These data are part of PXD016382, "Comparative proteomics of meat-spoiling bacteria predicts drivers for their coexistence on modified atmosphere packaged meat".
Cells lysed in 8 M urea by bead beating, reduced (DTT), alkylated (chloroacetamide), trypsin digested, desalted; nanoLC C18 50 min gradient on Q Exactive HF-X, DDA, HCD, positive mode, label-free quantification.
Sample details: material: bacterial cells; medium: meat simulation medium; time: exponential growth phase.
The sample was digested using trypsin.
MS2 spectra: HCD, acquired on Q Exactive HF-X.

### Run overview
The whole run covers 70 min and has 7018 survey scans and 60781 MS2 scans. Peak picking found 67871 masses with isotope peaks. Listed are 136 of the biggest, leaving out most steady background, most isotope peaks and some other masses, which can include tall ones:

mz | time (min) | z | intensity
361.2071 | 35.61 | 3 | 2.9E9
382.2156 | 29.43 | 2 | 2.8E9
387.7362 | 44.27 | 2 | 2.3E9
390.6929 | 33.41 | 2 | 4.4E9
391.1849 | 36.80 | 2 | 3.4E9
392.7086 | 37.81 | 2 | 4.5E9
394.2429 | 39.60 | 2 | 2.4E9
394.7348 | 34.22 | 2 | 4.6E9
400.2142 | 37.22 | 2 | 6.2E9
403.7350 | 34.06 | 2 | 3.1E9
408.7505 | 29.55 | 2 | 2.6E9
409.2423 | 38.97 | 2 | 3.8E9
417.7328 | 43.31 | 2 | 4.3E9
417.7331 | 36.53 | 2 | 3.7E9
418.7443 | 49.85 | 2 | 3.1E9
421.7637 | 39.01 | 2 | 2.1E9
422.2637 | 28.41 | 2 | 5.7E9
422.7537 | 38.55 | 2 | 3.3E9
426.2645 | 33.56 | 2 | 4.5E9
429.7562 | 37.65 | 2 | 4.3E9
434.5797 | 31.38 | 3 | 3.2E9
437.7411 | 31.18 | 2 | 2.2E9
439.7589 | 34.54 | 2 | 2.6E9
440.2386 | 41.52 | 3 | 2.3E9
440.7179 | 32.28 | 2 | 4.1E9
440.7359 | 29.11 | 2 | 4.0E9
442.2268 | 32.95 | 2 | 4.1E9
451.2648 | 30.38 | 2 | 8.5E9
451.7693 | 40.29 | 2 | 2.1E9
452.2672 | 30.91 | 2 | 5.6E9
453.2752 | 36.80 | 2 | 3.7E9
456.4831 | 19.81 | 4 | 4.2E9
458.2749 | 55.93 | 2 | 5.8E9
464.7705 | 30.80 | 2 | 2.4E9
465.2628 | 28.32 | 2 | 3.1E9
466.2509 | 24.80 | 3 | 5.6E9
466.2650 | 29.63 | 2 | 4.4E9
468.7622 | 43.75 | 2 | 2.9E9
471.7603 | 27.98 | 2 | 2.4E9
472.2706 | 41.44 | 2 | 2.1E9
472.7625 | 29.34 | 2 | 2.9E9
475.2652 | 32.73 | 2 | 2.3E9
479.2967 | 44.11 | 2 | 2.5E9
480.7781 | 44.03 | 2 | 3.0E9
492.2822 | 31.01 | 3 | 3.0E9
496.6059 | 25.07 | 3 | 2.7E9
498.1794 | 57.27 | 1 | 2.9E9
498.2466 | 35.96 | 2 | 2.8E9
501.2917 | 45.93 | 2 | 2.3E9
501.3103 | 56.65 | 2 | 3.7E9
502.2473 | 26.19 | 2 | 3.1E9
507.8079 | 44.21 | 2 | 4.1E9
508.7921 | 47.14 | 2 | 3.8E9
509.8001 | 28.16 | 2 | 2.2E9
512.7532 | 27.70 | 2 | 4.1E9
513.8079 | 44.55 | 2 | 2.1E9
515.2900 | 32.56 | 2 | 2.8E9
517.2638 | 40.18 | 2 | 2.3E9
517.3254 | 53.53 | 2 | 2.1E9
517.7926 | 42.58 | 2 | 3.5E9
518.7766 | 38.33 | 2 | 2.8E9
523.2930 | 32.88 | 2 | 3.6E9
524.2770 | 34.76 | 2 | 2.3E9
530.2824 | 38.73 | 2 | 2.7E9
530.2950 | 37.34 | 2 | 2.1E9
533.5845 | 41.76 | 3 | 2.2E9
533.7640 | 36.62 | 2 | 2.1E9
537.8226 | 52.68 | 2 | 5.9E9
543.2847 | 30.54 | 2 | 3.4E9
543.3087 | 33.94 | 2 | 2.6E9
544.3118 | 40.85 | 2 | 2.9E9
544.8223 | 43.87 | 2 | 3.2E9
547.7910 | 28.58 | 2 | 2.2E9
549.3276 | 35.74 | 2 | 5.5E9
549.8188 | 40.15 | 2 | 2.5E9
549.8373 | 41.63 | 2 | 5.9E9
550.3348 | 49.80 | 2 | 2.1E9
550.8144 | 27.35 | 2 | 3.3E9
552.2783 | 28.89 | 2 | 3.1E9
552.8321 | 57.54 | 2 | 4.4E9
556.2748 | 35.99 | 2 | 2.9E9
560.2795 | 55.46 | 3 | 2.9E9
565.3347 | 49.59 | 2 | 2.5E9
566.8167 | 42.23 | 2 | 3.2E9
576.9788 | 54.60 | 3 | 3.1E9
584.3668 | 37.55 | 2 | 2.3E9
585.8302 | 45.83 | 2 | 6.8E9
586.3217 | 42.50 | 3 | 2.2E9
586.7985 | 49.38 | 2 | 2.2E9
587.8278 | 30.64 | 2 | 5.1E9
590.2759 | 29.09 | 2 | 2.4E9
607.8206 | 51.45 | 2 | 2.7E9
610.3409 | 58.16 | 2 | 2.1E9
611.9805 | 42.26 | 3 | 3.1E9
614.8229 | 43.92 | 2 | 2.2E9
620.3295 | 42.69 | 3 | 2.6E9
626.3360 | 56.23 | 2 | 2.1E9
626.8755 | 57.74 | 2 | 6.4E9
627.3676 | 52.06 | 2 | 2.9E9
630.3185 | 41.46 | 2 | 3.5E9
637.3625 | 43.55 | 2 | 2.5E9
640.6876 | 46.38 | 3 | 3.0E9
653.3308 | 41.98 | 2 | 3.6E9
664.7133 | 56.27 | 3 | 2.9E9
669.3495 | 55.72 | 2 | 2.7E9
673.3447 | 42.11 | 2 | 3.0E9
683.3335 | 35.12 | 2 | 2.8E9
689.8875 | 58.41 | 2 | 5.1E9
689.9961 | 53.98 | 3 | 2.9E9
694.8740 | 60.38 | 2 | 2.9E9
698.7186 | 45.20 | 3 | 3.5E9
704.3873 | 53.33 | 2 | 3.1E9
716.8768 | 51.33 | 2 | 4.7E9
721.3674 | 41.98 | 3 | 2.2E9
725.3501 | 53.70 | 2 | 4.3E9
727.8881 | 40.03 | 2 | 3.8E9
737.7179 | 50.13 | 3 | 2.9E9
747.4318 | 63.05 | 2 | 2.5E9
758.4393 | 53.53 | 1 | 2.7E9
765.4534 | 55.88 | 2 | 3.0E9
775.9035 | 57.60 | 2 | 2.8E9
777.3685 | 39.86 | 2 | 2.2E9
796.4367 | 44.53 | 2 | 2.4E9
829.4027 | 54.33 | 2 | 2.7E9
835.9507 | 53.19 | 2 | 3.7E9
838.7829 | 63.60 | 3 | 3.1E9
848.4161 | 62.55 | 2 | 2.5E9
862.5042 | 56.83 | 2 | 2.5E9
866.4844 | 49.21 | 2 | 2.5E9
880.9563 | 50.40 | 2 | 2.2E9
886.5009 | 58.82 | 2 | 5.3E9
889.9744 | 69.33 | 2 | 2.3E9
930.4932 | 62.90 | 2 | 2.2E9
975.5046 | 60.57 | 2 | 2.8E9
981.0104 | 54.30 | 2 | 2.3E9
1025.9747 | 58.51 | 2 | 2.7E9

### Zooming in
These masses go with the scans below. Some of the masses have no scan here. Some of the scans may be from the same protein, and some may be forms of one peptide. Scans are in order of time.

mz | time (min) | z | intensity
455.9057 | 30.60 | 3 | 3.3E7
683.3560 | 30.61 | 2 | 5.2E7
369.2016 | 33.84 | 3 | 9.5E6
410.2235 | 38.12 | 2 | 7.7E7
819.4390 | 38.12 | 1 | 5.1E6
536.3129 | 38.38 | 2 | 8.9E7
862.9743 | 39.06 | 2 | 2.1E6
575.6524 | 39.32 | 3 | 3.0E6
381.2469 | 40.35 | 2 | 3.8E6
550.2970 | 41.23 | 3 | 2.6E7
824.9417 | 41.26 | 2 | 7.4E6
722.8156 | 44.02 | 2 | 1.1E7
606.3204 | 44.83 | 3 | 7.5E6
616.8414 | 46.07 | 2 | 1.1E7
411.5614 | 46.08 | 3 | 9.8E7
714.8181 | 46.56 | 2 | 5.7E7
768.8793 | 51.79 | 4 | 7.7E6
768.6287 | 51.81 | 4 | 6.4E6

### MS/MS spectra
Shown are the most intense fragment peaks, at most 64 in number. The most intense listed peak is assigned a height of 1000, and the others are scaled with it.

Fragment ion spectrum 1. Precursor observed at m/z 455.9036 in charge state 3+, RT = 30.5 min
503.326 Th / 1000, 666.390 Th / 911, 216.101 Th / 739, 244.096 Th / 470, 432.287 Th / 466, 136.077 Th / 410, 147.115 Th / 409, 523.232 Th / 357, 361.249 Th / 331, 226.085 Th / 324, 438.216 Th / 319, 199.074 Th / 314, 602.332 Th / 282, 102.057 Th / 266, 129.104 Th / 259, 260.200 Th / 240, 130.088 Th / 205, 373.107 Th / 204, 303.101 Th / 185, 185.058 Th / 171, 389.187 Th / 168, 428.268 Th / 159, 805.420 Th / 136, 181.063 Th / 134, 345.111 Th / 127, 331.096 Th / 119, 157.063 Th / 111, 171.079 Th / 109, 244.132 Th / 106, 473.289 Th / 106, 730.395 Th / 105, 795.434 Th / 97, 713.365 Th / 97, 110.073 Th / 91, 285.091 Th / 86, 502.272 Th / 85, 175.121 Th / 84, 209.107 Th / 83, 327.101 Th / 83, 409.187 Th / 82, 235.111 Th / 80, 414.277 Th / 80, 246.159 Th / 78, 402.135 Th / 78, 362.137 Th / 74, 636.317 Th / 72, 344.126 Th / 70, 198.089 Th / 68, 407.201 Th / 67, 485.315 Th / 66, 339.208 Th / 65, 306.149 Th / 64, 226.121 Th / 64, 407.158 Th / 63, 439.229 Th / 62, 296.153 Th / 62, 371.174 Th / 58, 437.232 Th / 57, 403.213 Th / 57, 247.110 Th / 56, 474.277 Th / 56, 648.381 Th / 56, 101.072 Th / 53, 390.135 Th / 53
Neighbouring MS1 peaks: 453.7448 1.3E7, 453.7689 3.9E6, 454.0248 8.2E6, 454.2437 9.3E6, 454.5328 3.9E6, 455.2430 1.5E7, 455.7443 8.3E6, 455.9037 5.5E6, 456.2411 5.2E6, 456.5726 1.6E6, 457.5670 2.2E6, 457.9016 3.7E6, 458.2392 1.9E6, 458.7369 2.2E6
Peak identities: 175.121: y1; 246.159: y2; 473.289: y4; 602.332: y5; 730.395: y6; 209.107: b2; 409.187: b4; 523.232: b5; 636.317: b6; 713.365: y6-NH3; 101.072: Q immonium; 102.057: E immonium; 110.073: H immonium
Top candidate: HAEANIQENIAR
Est. probability: 0.90
From: Peptide chain release factor 2 (prfB, A0AB35G0A0)

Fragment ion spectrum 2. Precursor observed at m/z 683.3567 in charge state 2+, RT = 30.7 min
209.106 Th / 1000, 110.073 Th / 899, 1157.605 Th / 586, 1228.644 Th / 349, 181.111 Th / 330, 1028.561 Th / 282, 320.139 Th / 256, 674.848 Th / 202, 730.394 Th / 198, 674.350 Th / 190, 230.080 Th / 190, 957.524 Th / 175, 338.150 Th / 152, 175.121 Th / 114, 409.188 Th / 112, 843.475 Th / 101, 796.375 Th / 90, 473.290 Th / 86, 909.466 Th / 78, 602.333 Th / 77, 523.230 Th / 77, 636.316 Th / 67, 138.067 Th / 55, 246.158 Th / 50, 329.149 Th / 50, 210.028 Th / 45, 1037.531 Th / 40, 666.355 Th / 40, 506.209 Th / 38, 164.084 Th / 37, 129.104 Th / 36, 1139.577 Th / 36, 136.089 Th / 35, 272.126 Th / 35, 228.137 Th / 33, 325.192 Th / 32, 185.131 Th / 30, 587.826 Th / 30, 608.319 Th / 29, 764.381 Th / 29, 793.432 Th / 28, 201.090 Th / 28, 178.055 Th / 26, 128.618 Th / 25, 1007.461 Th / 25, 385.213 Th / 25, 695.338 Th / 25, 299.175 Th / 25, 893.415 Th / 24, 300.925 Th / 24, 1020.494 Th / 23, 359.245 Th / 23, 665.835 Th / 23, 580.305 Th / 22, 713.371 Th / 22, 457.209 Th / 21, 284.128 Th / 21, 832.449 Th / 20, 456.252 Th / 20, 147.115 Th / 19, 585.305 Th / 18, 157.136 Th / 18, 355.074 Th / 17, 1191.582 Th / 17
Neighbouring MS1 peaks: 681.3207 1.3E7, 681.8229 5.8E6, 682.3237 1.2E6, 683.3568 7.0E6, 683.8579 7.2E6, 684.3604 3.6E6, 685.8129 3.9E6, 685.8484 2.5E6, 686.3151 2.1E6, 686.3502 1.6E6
Same neutral mass as scan 1, in a different charge state and at about the same time. Shared peaks include scan 1's b4, b5, b6, y1, y2, y4, y5 and y6.
Peak identities: 175.121: y1; 246.158: y2; 359.245: y3; 473.290: y4; 602.333: y5; 730.394: y6; 843.475: y7; 957.524: y8; 1028.561: y9; 1157.605: y10; 1228.644: y11; 209.106: b2; 338.150: b3; 409.188: b4; 523.230: b5; 636.316: b6; 764.381: b7; 893.415: b8; 1007.461: b9; 1191.582: b11; 585.305: y5-NH3; 713.371: y6-NH3; 320.139: b3-H2O; 506.209: b5-NH3; 181.111: a2; 608.319: a6; 674.350: precursor-H2O++; 674.848: precursor-NH3++; 157.136: internal-IA-CO; 185.131: internal-IA; 201.090: internal-AE; 228.137: internal-NI; 272.126: internal-AEA; 299.175: internal-ANI; 110.073: H immonium
Top candidate: HAEANIQENIAR
Est. probability: 0.99
From: Peptide chain release factor 2 (prfB, A0AB35G0A0)

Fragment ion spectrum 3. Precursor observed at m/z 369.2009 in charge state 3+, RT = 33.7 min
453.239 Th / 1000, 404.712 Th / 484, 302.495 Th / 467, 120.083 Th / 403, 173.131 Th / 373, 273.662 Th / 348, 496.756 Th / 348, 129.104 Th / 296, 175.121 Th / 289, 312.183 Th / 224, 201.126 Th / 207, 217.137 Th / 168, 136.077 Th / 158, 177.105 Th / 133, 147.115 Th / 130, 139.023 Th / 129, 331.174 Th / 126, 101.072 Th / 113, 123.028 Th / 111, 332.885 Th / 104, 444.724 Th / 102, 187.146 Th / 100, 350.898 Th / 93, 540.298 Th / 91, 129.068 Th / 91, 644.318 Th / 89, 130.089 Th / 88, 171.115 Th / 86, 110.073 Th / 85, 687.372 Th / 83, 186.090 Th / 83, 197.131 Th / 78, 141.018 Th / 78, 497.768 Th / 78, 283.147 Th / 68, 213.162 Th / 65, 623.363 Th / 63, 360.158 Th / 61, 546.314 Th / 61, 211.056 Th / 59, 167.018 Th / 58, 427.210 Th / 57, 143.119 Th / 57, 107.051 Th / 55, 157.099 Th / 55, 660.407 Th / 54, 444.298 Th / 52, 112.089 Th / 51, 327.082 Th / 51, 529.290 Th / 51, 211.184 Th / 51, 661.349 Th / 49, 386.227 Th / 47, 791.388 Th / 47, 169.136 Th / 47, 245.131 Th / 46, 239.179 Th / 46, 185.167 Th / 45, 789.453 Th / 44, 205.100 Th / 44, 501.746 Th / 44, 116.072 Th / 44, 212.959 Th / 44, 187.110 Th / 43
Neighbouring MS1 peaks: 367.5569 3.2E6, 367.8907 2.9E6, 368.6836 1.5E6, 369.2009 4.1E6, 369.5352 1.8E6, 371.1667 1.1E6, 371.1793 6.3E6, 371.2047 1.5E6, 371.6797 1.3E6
Peak identities: 175.121: y1; 546.314: y5; 273.662: y5++; 661.349: y6; 331.174: y6++; 404.712: y7++; 453.239: y8++; 302.495: y8+++; 496.756: y9++; 201.126: b2; 529.290: y5-NH3; 644.318: y6-NH3; 791.388: y7-NH3; 444.724: y8-NH3++; 173.131: a2; 101.072: internal-AG-CO; 129.068: internal-AG; 217.137: internal-PF-CO; 245.131: internal-PF; 360.158: internal-PFD; 112.089: R-NH3 immonium; 120.083: F immonium
Top candidate: ISPFDSAGRR
Est. probability: 0.99
From: Peptide chain release factor 2 (prfB, A0AB35G0A0)

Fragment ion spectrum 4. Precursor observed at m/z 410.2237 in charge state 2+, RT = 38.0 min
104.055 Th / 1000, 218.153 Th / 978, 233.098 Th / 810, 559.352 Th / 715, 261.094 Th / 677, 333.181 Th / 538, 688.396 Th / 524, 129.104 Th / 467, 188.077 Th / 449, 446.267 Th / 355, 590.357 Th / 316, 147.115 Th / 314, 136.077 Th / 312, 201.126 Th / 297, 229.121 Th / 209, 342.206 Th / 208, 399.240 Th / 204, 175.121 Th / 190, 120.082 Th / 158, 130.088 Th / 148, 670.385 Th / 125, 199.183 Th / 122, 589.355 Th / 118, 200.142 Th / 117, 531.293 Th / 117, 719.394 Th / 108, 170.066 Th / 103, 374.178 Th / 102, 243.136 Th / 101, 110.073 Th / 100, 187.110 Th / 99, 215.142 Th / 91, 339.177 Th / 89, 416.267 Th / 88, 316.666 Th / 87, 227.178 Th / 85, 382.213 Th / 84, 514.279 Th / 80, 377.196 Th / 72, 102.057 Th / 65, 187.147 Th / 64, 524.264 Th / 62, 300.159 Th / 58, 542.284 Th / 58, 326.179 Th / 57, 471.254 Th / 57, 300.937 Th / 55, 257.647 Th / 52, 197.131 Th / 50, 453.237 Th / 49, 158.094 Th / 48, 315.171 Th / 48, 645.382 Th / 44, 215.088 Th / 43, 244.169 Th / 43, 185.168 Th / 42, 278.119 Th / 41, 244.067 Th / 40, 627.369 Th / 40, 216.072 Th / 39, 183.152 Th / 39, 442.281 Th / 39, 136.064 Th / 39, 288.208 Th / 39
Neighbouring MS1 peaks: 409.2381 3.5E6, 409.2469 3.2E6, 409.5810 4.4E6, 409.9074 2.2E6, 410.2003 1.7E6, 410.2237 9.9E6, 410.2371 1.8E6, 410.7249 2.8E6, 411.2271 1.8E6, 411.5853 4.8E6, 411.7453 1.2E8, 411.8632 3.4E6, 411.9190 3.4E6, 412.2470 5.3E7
Peak identities: 147.115: y1; 218.153: y2; 333.181: y3; 446.267: y4; 559.352: y5; 688.396: y6; 261.094: b2; 374.178: b3; 129.104: y1-H2O; 130.088: y1-NH3; 200.142: y2-H2O; 201.126: y2-NH3; 315.171: y3-H2O; 670.385: y6-H2O; 233.098: a2; 199.183: internal-II-CO; 215.142: internal-EI-CO; 227.178: internal-II; 229.121: internal-ID; 243.136: internal-EI; 300.159: internal-IDA; 342.206: internal-IID; 471.254: internal-EIID; 102.057: E immonium; 104.055: M immonium
Top candidate: MEIIDAK
Est. probability: 0.99
From: Peptide chain release factor 2 (prfB, A0AB35G0A0)

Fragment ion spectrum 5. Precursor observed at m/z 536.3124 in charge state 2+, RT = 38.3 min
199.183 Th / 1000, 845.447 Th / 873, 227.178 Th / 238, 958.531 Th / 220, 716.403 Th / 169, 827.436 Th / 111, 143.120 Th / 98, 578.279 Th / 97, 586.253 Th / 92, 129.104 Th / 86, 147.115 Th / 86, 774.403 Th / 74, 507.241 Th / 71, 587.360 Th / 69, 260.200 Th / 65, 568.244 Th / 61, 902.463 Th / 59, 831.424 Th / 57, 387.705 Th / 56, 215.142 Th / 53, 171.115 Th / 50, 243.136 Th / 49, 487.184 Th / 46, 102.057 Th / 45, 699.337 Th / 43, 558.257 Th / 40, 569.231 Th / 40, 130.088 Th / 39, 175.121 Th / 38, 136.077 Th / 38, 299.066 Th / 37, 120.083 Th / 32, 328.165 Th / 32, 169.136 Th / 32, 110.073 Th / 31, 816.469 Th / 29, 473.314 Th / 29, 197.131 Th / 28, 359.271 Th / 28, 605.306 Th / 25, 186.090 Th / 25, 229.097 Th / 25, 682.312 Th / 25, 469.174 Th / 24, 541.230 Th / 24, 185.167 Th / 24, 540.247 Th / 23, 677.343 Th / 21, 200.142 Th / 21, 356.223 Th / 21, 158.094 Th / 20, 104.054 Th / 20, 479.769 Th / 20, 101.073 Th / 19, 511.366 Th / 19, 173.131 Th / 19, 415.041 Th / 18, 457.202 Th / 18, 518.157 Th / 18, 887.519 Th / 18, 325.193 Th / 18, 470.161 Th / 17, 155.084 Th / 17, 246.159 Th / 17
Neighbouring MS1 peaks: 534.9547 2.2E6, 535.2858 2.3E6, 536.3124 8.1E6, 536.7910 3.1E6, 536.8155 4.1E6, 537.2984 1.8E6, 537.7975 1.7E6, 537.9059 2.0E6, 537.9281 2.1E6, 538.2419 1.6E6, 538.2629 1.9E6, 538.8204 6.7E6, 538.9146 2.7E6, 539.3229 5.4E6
Peak identities: 147.115: y1; 260.200: y2; 359.271: y3; 473.314: y4; 587.360: y5; 716.403: y6; 845.447: y7; 958.531: y8; 479.769: y8++; 227.178: b2; 356.223: b3; 129.104: y1-H2O; 130.088: y1-NH3; 827.436: y7-H2O; 199.183: a2; 215.142: internal-IE-CO; 229.097: internal-NN; 243.136: internal-IE; 328.165: internal-NNV; 487.184: internal-EENN; 102.057: E immonium
Top candidate: IIEENNVLK
Est. probability: 0.99
From: Peptide chain release factor 2 (prfB, A0AB35G0A0)

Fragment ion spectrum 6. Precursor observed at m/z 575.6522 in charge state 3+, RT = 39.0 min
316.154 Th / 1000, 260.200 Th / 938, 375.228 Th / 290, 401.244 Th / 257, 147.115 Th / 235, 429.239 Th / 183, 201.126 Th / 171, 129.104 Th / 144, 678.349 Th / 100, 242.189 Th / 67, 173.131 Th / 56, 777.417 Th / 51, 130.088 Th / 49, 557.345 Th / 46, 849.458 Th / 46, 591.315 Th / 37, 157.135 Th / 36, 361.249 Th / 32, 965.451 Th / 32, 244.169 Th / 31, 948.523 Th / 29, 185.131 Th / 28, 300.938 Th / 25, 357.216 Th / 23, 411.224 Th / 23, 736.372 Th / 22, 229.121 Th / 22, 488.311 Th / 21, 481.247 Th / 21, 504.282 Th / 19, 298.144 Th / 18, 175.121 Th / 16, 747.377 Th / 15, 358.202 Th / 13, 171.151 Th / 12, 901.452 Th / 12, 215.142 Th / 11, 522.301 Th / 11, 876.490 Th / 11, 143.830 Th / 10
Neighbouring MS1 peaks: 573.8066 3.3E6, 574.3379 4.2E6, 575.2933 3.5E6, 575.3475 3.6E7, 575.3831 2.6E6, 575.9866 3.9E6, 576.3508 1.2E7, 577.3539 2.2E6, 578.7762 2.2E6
Peak identities: 175.121: y1; 504.282: y4; 591.315: y5; 678.349: y6; 777.417: y7; 876.490: y8; 215.142: b2; 481.247: b4; 736.372: b7; 849.458: b8; 948.523: b9
Top candidate: LTHEPTGIVVSSTVER
Est. probability: 0.90
From: Peptide chain release factor 2 (prfB, A0AB35G0A0)

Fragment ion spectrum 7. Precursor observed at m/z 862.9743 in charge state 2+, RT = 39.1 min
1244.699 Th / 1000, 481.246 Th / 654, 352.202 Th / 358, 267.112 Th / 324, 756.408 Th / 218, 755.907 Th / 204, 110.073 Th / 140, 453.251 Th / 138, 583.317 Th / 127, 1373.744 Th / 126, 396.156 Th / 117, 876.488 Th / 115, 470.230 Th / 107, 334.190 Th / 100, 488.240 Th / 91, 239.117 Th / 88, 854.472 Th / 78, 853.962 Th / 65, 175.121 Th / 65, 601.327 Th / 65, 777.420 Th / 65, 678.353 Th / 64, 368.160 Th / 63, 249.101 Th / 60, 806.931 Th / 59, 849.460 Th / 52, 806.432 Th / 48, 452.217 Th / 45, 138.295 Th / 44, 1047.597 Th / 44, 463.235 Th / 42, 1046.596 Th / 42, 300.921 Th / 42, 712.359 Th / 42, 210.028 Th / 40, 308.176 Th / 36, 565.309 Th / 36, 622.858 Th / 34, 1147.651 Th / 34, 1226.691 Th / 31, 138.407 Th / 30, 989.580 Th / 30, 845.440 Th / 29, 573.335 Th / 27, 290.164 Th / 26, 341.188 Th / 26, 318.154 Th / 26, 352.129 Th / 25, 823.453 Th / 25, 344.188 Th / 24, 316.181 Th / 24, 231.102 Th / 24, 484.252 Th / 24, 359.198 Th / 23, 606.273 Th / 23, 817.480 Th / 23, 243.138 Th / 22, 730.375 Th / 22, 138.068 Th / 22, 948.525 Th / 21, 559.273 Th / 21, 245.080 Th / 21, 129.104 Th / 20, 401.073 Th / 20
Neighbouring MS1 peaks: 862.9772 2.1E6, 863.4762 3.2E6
Same neutral mass as scan 6, in a different charge state and at about the same time. The peaks in common include that scan's b4, b8, b9, y1, y6, y7 and y8.
Peak identities: 175.121: y1; 678.353: y6; 777.420: y7; 876.488: y8; 989.580: y9; 1046.596: y10; 1147.651: y11; 1244.699: y12; 622.858: y12++; 1373.744: y13; 755.907: y14++; 806.432: y15++; 352.202: b3; 481.246: b4; 849.460: b8; 948.525: b9; 1047.597: b10; 1226.691: y12-H2O; 334.190: b3-H2O; 463.235: b4-H2O; 453.251: a4; 853.962: precursor-H2O++; 854.472: precursor-NH3++; 239.117: internal-TH; 249.101: internal-HE-H2O; 267.112: internal-HE; 368.160: internal-THE; 110.073: H immonium; 756.408: y14++ isotope; 806.931: y15++ isotope
Top candidate: LTHEPTGIVVSSTVER
Est. probability: 0.99
From: Peptide chain release factor 2 (prfB, A0AB35G0A0)

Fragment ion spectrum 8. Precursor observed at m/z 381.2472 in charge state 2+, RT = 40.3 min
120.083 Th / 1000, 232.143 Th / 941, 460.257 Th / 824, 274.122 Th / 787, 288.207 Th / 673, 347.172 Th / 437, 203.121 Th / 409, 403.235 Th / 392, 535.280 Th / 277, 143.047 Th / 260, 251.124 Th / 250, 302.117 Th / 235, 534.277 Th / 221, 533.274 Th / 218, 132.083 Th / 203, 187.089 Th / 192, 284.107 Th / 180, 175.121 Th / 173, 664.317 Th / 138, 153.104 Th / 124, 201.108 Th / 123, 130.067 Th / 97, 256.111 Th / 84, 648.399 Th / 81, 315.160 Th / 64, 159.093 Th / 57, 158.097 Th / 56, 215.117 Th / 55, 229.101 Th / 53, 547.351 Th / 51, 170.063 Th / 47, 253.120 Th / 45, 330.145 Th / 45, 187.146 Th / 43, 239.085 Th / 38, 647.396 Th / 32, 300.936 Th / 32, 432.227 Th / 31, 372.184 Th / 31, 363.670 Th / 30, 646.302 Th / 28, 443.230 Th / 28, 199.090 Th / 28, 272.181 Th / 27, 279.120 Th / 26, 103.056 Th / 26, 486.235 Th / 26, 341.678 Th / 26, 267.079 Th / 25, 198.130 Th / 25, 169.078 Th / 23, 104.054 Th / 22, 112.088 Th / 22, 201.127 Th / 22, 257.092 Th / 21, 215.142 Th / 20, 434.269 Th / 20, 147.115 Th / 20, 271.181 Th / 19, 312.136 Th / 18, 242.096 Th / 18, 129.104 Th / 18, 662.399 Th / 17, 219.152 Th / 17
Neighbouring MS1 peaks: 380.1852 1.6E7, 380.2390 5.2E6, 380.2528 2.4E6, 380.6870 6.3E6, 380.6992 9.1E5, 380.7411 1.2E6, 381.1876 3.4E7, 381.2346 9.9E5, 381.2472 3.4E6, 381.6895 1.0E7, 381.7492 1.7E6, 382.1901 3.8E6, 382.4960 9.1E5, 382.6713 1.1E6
Peak identities: 147.115: y1; 434.269: y4; 547.351: y5; 648.399: y6; 215.142: b2; 129.104: y1-H2O; 187.146: a2
Top candidate: ITLSSIK
Est. probability: 0.90
From: LacI family DNA-binding transcriptional regulator (KII88_00390, A0AB35FWT2)

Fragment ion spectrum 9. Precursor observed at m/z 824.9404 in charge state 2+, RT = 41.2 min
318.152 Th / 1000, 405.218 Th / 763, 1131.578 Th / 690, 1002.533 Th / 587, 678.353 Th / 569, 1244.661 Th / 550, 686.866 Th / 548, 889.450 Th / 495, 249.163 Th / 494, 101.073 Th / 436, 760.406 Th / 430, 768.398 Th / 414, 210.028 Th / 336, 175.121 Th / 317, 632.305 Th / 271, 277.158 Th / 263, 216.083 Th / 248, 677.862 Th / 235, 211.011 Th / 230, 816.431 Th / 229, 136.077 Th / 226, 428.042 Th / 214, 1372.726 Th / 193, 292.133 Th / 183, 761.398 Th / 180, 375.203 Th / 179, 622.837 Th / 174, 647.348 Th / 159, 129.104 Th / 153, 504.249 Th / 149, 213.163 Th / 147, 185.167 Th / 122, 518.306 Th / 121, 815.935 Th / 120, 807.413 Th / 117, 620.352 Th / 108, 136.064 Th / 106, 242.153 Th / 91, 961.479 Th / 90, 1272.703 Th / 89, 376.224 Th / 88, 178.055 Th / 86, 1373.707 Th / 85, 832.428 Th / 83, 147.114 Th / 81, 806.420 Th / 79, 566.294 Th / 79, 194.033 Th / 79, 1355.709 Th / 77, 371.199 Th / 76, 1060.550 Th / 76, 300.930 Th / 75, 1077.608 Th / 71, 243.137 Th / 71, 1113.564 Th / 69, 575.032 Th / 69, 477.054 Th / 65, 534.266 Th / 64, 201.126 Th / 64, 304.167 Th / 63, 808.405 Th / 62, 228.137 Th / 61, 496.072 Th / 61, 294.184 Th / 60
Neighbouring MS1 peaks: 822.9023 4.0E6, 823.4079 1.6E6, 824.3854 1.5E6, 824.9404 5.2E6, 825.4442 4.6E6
Peak identities: 175.121: y1; 304.167: y2; 375.203: y3; 504.249: y4; 632.305: y5; 760.406: y6; 889.450: y7; 1002.533: y8; 1131.578: y9; 566.294: y9++; 1244.661: y10; 622.837: y10++; 1372.726: y11; 686.866: y11++; 768.398: y12++; 277.158: b2; 405.218: b3; 518.306: b4; 647.348: b5; 1113.564: y9-H2O; 1355.709: y11-NH3; 677.862: y11-H2O++; 678.353: y11-NH3++; 249.163: a2; 815.935: precursor-H2O++; 816.431: precursor-NH3++; 242.153: internal-QL; 243.137: internal-LE; 292.133: internal-YQ; 371.199: internal-QLE; 534.266: internal-YQLE; 101.073: Q immonium; 136.077: Y immonium
Top candidate: LYQLELEKQEAER
Est. probability: 0.99
From: Peptide chain release factor 2 (prfB, A0AB35G0A0)

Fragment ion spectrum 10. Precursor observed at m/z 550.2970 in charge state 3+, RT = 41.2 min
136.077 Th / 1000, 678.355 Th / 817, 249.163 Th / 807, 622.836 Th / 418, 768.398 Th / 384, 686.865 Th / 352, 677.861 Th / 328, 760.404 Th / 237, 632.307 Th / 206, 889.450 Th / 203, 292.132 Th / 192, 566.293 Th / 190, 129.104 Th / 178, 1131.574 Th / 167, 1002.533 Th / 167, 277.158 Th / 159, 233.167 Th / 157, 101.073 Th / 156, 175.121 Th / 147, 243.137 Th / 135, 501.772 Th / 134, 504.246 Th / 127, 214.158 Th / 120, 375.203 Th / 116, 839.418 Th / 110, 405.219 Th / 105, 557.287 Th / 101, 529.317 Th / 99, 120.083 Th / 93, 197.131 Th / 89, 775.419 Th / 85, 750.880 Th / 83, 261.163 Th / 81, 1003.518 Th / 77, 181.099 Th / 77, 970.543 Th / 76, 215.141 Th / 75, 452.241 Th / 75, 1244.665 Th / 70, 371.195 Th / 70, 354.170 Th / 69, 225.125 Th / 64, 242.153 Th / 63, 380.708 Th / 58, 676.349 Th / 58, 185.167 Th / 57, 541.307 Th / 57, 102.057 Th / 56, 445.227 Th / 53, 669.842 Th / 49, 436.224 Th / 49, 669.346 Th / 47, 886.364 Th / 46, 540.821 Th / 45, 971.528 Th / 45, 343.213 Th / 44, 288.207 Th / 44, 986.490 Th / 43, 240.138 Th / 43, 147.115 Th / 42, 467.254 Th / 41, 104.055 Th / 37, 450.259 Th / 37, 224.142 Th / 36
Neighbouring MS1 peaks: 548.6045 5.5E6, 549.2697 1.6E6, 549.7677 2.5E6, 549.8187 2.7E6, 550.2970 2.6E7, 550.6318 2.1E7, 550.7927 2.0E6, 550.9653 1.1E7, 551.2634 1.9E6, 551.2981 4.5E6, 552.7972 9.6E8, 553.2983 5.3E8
Same neutral mass as scan 9, at another charge and at about the same time. Recurring here: that scan's y7, y8, y9, y9++, y10, y10++, y11++ and y12++.
Peak identities: 175.121: y1; 375.203: y3; 504.246: y4; 632.307: y5; 760.404: y6; 380.708: y6++; 889.450: y7; 445.227: y7++; 1002.533: y8; 501.772: y8++; 1131.574: y9; 566.293: y9++; 1244.665: y10; 622.836: y10++; 686.865: y11++; 768.398: y12++; 277.158: b2; 405.219: b3; 436.224: y7-H2O++; 557.287: y9-H2O++; 677.861: y11-H2O++; 678.355: y11-NH3++; 249.163: a2; 214.158: internal-QL-CO; 215.141: internal-LE-CO; 225.125: internal-LE-H2O; 242.153: internal-QL; 243.137: internal-LE; 292.132: internal-YQ; 371.195: internal-QLE; 101.073: Q immonium; 102.057: E immonium; 136.077: Y immonium
Top candidate: LYQLELEKQEAER
Est. probability: 0.99
From: Peptide chain release factor 2 (prfB, A0AB35G0A0)
Likely co-fragmented peptide: IFYM[Oxidation]SVAPR (2+), giving 261.163: b2; 343.213: y3; 529.317: y5; 676.349: y6; 839.418: y7; 986.490: y8

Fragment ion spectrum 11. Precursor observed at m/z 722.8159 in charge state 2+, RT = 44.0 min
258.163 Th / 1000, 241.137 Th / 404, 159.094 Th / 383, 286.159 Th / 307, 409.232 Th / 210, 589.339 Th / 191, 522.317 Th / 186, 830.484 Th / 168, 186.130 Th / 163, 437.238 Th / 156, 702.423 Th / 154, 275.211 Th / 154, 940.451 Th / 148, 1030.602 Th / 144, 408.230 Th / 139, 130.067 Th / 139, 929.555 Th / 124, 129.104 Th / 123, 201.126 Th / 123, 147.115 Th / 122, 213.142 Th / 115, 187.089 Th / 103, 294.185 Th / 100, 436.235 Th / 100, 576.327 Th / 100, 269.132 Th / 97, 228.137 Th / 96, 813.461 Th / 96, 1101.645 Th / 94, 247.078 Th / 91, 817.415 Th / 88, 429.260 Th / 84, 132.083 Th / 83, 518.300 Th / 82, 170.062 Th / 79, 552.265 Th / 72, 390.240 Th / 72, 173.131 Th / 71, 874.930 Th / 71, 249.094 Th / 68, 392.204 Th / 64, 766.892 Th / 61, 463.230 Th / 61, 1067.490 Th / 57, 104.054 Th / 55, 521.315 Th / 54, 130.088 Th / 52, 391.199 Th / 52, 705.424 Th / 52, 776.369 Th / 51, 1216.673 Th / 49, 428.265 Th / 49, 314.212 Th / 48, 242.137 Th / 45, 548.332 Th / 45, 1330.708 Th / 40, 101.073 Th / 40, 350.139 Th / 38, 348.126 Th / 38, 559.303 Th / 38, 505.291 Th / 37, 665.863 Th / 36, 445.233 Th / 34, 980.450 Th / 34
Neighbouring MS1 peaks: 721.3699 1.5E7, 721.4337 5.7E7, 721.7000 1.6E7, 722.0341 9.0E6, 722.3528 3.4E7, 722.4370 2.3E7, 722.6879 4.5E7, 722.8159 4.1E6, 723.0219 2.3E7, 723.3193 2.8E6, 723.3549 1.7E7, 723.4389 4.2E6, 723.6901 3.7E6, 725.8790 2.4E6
Peak identities: 147.115: y1; 776.369: y6; 980.450: y8; 1067.490: y9; 249.094: b2; 129.104: y1-H2O; 130.088: y1-NH3; 350.139: a3; 104.054: M immonium; 159.094: W immonium
Top candidate: M[Oxidation]TESGFWDDNVK
Est. probability: 0.90
From: Peptide chain release factor 2 (prfB, A0AB35G0A0)

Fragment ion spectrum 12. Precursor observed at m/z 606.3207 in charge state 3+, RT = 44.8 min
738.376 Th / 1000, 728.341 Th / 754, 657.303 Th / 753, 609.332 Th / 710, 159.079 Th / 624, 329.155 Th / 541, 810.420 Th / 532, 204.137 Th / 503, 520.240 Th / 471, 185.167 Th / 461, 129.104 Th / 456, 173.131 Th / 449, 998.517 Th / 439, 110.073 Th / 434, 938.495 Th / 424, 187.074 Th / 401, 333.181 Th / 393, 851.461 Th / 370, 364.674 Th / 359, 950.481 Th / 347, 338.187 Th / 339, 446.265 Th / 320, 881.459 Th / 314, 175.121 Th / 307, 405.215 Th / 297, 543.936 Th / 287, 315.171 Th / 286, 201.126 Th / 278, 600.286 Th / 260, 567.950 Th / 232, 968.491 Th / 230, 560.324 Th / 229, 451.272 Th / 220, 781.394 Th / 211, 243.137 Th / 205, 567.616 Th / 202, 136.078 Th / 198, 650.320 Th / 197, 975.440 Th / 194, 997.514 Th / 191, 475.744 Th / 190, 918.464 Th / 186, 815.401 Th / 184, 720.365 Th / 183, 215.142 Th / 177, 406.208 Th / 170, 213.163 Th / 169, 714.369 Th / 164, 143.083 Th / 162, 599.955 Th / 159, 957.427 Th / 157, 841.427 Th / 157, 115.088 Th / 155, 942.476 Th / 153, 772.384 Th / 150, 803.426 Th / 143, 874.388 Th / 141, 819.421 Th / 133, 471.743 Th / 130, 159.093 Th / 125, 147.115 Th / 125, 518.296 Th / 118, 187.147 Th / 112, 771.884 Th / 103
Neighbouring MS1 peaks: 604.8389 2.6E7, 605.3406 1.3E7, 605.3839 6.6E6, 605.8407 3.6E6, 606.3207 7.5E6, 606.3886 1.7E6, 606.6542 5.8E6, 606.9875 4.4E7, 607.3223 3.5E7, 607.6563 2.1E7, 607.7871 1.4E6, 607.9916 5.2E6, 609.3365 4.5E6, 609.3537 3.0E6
Peak identities: 175.121: y1; 560.324: y5; 803.426: y7; 781.394: y14++; 143.083: b2; 772.384: y14-H2O++; 115.088: a2; 159.093: W immonium
Top candidate: AALTGDKLEN[Deamidated]GWGSQIR
Est. probability: 0.70
From: Peptide chain release factor 2 (prfB, A0AB35G0A0), if the peptide is right

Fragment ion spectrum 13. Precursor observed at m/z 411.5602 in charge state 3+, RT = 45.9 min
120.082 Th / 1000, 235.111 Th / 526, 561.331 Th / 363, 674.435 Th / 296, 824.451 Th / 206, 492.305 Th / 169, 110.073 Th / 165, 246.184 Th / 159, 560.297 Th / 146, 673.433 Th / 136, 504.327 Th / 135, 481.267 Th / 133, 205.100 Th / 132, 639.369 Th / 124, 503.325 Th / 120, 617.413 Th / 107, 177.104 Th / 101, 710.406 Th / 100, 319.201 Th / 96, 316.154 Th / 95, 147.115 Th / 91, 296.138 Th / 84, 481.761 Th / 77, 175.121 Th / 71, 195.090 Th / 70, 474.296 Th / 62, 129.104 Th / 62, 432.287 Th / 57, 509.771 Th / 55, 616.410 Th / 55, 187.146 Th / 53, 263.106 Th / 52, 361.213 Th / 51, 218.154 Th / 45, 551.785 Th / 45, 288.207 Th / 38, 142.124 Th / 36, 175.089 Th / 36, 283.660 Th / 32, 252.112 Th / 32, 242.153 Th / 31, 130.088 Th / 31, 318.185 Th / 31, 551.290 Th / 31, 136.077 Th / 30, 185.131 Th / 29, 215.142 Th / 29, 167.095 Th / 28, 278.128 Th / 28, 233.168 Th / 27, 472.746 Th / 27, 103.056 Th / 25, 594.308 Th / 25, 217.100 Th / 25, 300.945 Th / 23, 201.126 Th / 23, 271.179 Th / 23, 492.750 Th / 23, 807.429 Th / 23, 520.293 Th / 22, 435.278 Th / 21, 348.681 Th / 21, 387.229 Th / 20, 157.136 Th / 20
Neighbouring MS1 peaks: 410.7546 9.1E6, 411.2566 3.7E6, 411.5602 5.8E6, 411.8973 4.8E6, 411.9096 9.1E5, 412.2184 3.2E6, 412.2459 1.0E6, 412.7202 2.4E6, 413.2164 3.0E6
Peak identities: 175.121: y1; 288.207: y2; 435.278: y3; 639.369: y5; 710.406: y6; 824.451: y7; 509.771: y9++; 560.297: y10++; 215.142: b2; 594.308: b6; 271.179: y2-NH3; 807.429: y7-NH3; 472.746: y8-NH3++; 551.290: y10-H2O++; 551.785: y10-NH3++; 187.146: a2; 278.128: internal-TGH-H2O; 296.138: internal-TGH; 110.073: H immonium; 120.082: F immonium
Top candidate: ITGHNAFGFLR
Est. probability: 0.99
From: Peptide chain release factor 2 (prfB, A0AB35G0A0)
Likely co-fragmented peptide: FGLAITAK (2+), giving 147.115: y1; 205.100: b2; 218.154: y2; 318.185: b3; 319.201: y3; 432.287: y4; 503.325: y5; 616.410: y6; 673.433: y7

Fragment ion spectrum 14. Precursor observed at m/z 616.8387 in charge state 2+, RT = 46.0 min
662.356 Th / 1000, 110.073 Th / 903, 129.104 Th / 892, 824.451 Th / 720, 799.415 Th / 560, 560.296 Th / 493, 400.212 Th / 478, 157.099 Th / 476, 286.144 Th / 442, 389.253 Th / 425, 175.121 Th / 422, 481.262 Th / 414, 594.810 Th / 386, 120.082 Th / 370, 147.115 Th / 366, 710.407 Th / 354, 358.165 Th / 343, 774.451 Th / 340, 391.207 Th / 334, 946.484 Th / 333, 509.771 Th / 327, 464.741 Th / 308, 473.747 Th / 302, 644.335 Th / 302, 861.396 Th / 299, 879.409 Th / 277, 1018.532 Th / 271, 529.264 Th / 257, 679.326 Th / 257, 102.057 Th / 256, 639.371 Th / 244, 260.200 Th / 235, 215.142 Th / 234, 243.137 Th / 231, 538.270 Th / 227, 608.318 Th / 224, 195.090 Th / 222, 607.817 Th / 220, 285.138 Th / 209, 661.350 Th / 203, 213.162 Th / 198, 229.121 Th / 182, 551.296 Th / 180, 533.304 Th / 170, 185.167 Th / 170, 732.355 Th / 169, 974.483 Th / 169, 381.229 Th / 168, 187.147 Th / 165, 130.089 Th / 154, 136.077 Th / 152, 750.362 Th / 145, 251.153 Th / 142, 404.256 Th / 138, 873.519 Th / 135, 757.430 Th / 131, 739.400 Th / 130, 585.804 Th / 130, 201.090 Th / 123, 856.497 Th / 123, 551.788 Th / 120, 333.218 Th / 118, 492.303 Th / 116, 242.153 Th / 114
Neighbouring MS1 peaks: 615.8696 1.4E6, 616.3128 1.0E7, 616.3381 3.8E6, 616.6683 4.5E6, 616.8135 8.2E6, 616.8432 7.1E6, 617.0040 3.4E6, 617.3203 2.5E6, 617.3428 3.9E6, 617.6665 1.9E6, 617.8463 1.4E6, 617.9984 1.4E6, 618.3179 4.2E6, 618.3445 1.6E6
Same neutral mass as scan 13, in a different charge state and at about the same time. The peaks in common include that scan's b2, y1, y5, y6, y7, y9++ and y10++.
Peak identities: 175.121: y1; 492.303: y4; 639.371: y5; 710.407: y6; 824.451: y7; 481.262: y8++; 1018.532: y9; 509.771: y9++; 560.296: y10++; 215.142: b2; 551.788: y10-NH3++; 187.147: a2; 110.073: H immonium; 120.082: F immonium
Top candidate: ITGHNAFGFLR
Est. probability: 0.99
From: Peptide chain release factor 2 (prfB, A0AB35G0A0)

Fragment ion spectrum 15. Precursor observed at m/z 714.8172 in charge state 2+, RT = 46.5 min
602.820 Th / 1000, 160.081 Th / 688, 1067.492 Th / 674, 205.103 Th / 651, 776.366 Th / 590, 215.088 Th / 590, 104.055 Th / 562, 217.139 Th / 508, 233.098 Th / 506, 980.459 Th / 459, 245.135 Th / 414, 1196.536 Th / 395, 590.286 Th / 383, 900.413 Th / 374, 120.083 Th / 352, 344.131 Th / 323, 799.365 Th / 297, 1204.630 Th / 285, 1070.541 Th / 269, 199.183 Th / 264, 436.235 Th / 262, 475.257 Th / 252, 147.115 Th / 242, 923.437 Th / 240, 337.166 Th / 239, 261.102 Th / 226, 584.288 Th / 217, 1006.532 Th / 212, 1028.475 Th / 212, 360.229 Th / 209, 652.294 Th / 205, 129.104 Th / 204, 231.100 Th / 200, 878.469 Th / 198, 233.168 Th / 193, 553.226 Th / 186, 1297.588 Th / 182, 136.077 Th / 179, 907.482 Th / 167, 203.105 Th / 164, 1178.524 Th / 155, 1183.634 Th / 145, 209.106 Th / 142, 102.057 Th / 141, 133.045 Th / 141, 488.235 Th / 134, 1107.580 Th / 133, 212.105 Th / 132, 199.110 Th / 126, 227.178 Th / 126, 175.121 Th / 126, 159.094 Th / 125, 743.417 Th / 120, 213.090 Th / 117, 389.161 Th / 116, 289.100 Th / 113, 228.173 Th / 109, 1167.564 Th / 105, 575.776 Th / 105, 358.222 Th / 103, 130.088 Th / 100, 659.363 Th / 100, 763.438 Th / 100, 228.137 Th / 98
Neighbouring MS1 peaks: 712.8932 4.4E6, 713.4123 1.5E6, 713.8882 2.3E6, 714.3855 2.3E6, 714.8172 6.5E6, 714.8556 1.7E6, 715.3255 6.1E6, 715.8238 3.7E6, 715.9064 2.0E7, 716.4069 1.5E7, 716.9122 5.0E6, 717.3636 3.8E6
Against scan 11, this peptide measures about 16.00 Da lighter. Shared peaks include scan 11's y1, y6, y8 and y9. Shifted by that mass: scan 11's b2 to 233.098.
Peak identities: 147.115: y1; 360.229: y3; 475.257: y4; 590.286: y5; 776.366: y6; 923.437: y7; 980.459: y8; 1067.492: y9; 1196.536: y10; 1297.588: y11; 233.098: b2; 129.104: y1-H2O; 130.088: y1-NH3; 228.173: y2-H2O; 1178.524: y10-H2O; 215.088: b2-H2O; 344.131: b3-H2O; 205.103: a2; 203.105: internal-TE-CO; 213.090: internal-TE-H2O; 231.100: internal-TE; 102.057: E immonium; 104.055: M immonium; 120.083: F immonium; 159.094: W immonium
Top candidate: MTESGFWDDNVK
Est. probability: 0.99
From: Peptide chain release factor 2 (prfB, A0AB35G0A0)

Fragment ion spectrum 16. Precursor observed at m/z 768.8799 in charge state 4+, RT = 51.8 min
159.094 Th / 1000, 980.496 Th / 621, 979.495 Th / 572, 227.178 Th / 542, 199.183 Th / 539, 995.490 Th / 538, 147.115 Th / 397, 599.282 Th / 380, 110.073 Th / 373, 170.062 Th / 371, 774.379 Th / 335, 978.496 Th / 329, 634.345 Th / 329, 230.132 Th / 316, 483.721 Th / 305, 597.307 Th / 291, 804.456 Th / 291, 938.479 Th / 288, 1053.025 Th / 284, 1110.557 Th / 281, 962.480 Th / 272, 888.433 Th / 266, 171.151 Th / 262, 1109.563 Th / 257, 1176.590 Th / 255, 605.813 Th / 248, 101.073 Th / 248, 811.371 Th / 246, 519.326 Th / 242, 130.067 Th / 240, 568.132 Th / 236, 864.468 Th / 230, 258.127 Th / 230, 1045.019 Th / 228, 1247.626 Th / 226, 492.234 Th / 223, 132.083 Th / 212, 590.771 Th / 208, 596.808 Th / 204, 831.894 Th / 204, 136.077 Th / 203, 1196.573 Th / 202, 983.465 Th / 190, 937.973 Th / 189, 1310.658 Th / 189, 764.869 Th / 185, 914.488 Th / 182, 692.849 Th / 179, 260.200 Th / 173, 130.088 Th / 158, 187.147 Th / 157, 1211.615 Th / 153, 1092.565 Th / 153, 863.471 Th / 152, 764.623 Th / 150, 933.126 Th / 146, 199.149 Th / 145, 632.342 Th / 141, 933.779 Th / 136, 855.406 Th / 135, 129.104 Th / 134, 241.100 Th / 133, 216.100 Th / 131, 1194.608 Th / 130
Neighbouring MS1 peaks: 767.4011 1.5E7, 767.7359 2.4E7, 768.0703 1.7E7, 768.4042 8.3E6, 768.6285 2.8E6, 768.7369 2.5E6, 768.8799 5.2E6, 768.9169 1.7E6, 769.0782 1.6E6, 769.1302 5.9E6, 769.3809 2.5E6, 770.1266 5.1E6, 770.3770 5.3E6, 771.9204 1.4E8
Peak identities: 147.115: y1; 260.200: y2; 519.326: y5; 634.345: y6; 804.456: y8; 1176.590: y12; 1247.626: y13; 692.849: y14++; 774.379: y15++; 831.894: y16++; 888.433: y17++; 937.973: y18++; 995.490: y19++; 1045.019: y20++; 962.480: y27+++; 258.127: b2; 855.406: b7; 983.465: b8; 492.234: b8++; 599.282: b10++; 129.104: y1-H2O; 130.088: y1-NH3; 483.721: b8-NH3++; 590.771: b10-NH3++; 230.132: a2; 101.073: Q immonium; 110.073: H immonium; 136.077: Y immonium; 159.094: W immonium; 938.479: y18++ isotope
Top candidate: WAQQHGFQVDVLDYHAGDEAGIDSATIK selected as M+1
Est. probability: 0.99
From: Peptide chain release factor 2 (prfB, A0AB35G0A0)

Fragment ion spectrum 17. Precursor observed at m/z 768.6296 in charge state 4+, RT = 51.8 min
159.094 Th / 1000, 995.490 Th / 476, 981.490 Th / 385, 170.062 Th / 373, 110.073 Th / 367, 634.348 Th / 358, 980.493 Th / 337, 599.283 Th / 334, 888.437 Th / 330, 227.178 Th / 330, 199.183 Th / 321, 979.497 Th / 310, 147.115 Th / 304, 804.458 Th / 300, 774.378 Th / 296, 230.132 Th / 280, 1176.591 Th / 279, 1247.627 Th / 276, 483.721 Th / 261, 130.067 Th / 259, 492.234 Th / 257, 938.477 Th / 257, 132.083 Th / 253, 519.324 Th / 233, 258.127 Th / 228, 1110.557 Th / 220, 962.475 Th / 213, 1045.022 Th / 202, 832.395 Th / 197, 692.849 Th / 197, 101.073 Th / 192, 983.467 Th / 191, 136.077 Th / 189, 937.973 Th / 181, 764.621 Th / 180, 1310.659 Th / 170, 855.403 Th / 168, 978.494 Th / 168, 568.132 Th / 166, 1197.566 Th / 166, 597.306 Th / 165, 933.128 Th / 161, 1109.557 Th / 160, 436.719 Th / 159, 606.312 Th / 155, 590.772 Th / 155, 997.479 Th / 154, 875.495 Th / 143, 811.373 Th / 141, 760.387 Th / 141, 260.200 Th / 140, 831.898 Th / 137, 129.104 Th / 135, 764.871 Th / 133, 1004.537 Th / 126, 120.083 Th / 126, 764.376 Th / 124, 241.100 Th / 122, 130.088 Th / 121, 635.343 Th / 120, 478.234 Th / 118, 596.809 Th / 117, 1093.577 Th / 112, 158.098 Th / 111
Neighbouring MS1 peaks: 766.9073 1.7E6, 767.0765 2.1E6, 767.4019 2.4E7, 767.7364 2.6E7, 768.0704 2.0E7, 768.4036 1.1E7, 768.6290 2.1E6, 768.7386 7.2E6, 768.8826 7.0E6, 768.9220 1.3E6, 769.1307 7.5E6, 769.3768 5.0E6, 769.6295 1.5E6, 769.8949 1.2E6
Peak identities: 147.115: y1; 260.200: y2; 519.324: y5; 634.348: y6; 804.458: y8; 875.495: y9; 1004.537: y10; 1176.591: y12; 1247.627: y13; 692.849: y14++; 774.378: y15++; 831.898: y16++; 888.437: y17++; 937.973: y18++; 995.490: y19++; 1045.022: y20++; 962.475: y27+++; 258.127: b2; 855.403: b7; 983.467: b8; 492.234: b8++; 1197.566: b10; 599.283: b10++; 129.104: y1-H2O; 130.088: y1-NH3; 483.721: b8-NH3++; 590.772: b10-NH3++; 230.132: a2; 764.376: precursor-NH3++++; 101.073: Q immonium; 110.073: H immonium; 120.083: F immonium; 136.077: Y immonium; 159.094: W immonium; 764.621: precursor-NH3++++ isotope; 764.871: precursor-NH3++++ 2nd isotope; 832.395: y16++ isotope; 938.477: y18++ isotope
Top candidate: WAQQHGFQVDVLDYHAGDEAGIDSATIK
Est. probability: 0.99
From: Peptide chain release factor 2 (prfB, A0AB35G0A0)

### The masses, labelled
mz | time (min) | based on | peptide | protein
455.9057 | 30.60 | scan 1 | HAEANIQENIAR | prfB
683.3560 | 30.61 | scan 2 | HAEANIQENIAR | prfB
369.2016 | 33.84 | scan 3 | ISPFDSAGRR | prfB
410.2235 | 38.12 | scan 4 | MEIIDAK | prfB
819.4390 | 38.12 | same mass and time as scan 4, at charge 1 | MEIIDAK | prfB
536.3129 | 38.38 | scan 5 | IIEENNVLK | prfB
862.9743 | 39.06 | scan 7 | LTHEPTGIVVSSTVER | prfB
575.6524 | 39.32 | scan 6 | LTHEPTGIVVSSTVER | prfB
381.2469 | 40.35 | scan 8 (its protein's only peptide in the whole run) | ITLSSIK | LacI family DNA-binding transcriptional regulator (A0AB35FWT2) (rests on one peptide)
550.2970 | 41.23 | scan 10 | LYQLELEKQEAER | prfB
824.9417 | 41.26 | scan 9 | LYQLELEKQEAER | prfB
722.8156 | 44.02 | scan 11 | M[Oxidation]TESGFWDDNVK | prfB
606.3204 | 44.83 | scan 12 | AALTGDKLEN[Deamidated]GWGSQIR (uncertain) | prfB, if the peptide is right
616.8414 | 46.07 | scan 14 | ITGHNAFGFLR | prfB
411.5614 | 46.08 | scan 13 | ITGHNAFGFLR | prfB
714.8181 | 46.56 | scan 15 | MTESGFWDDNVK | prfB
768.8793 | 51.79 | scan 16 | WAQQHGFQVDVLDYHAGDEAGIDSATIK selected as M+1 | prfB
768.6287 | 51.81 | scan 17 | WAQQHGFQVDVLDYHAGDEAGIDSATIK | prfB

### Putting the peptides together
- Scans 1, 2, 3, 4, 5, 6, 7, 9, 10, 11, 13, 14, 15, 16 and 17: 9 peptides of Peptide chain release factor 2 (prfB, A0AB35G0A0). These scans cover residues 1-19, 40-51, 55-63, 155-193, 204-213, 263-278 and 295-307 of its 372 residues. Scan 12 may belong here too.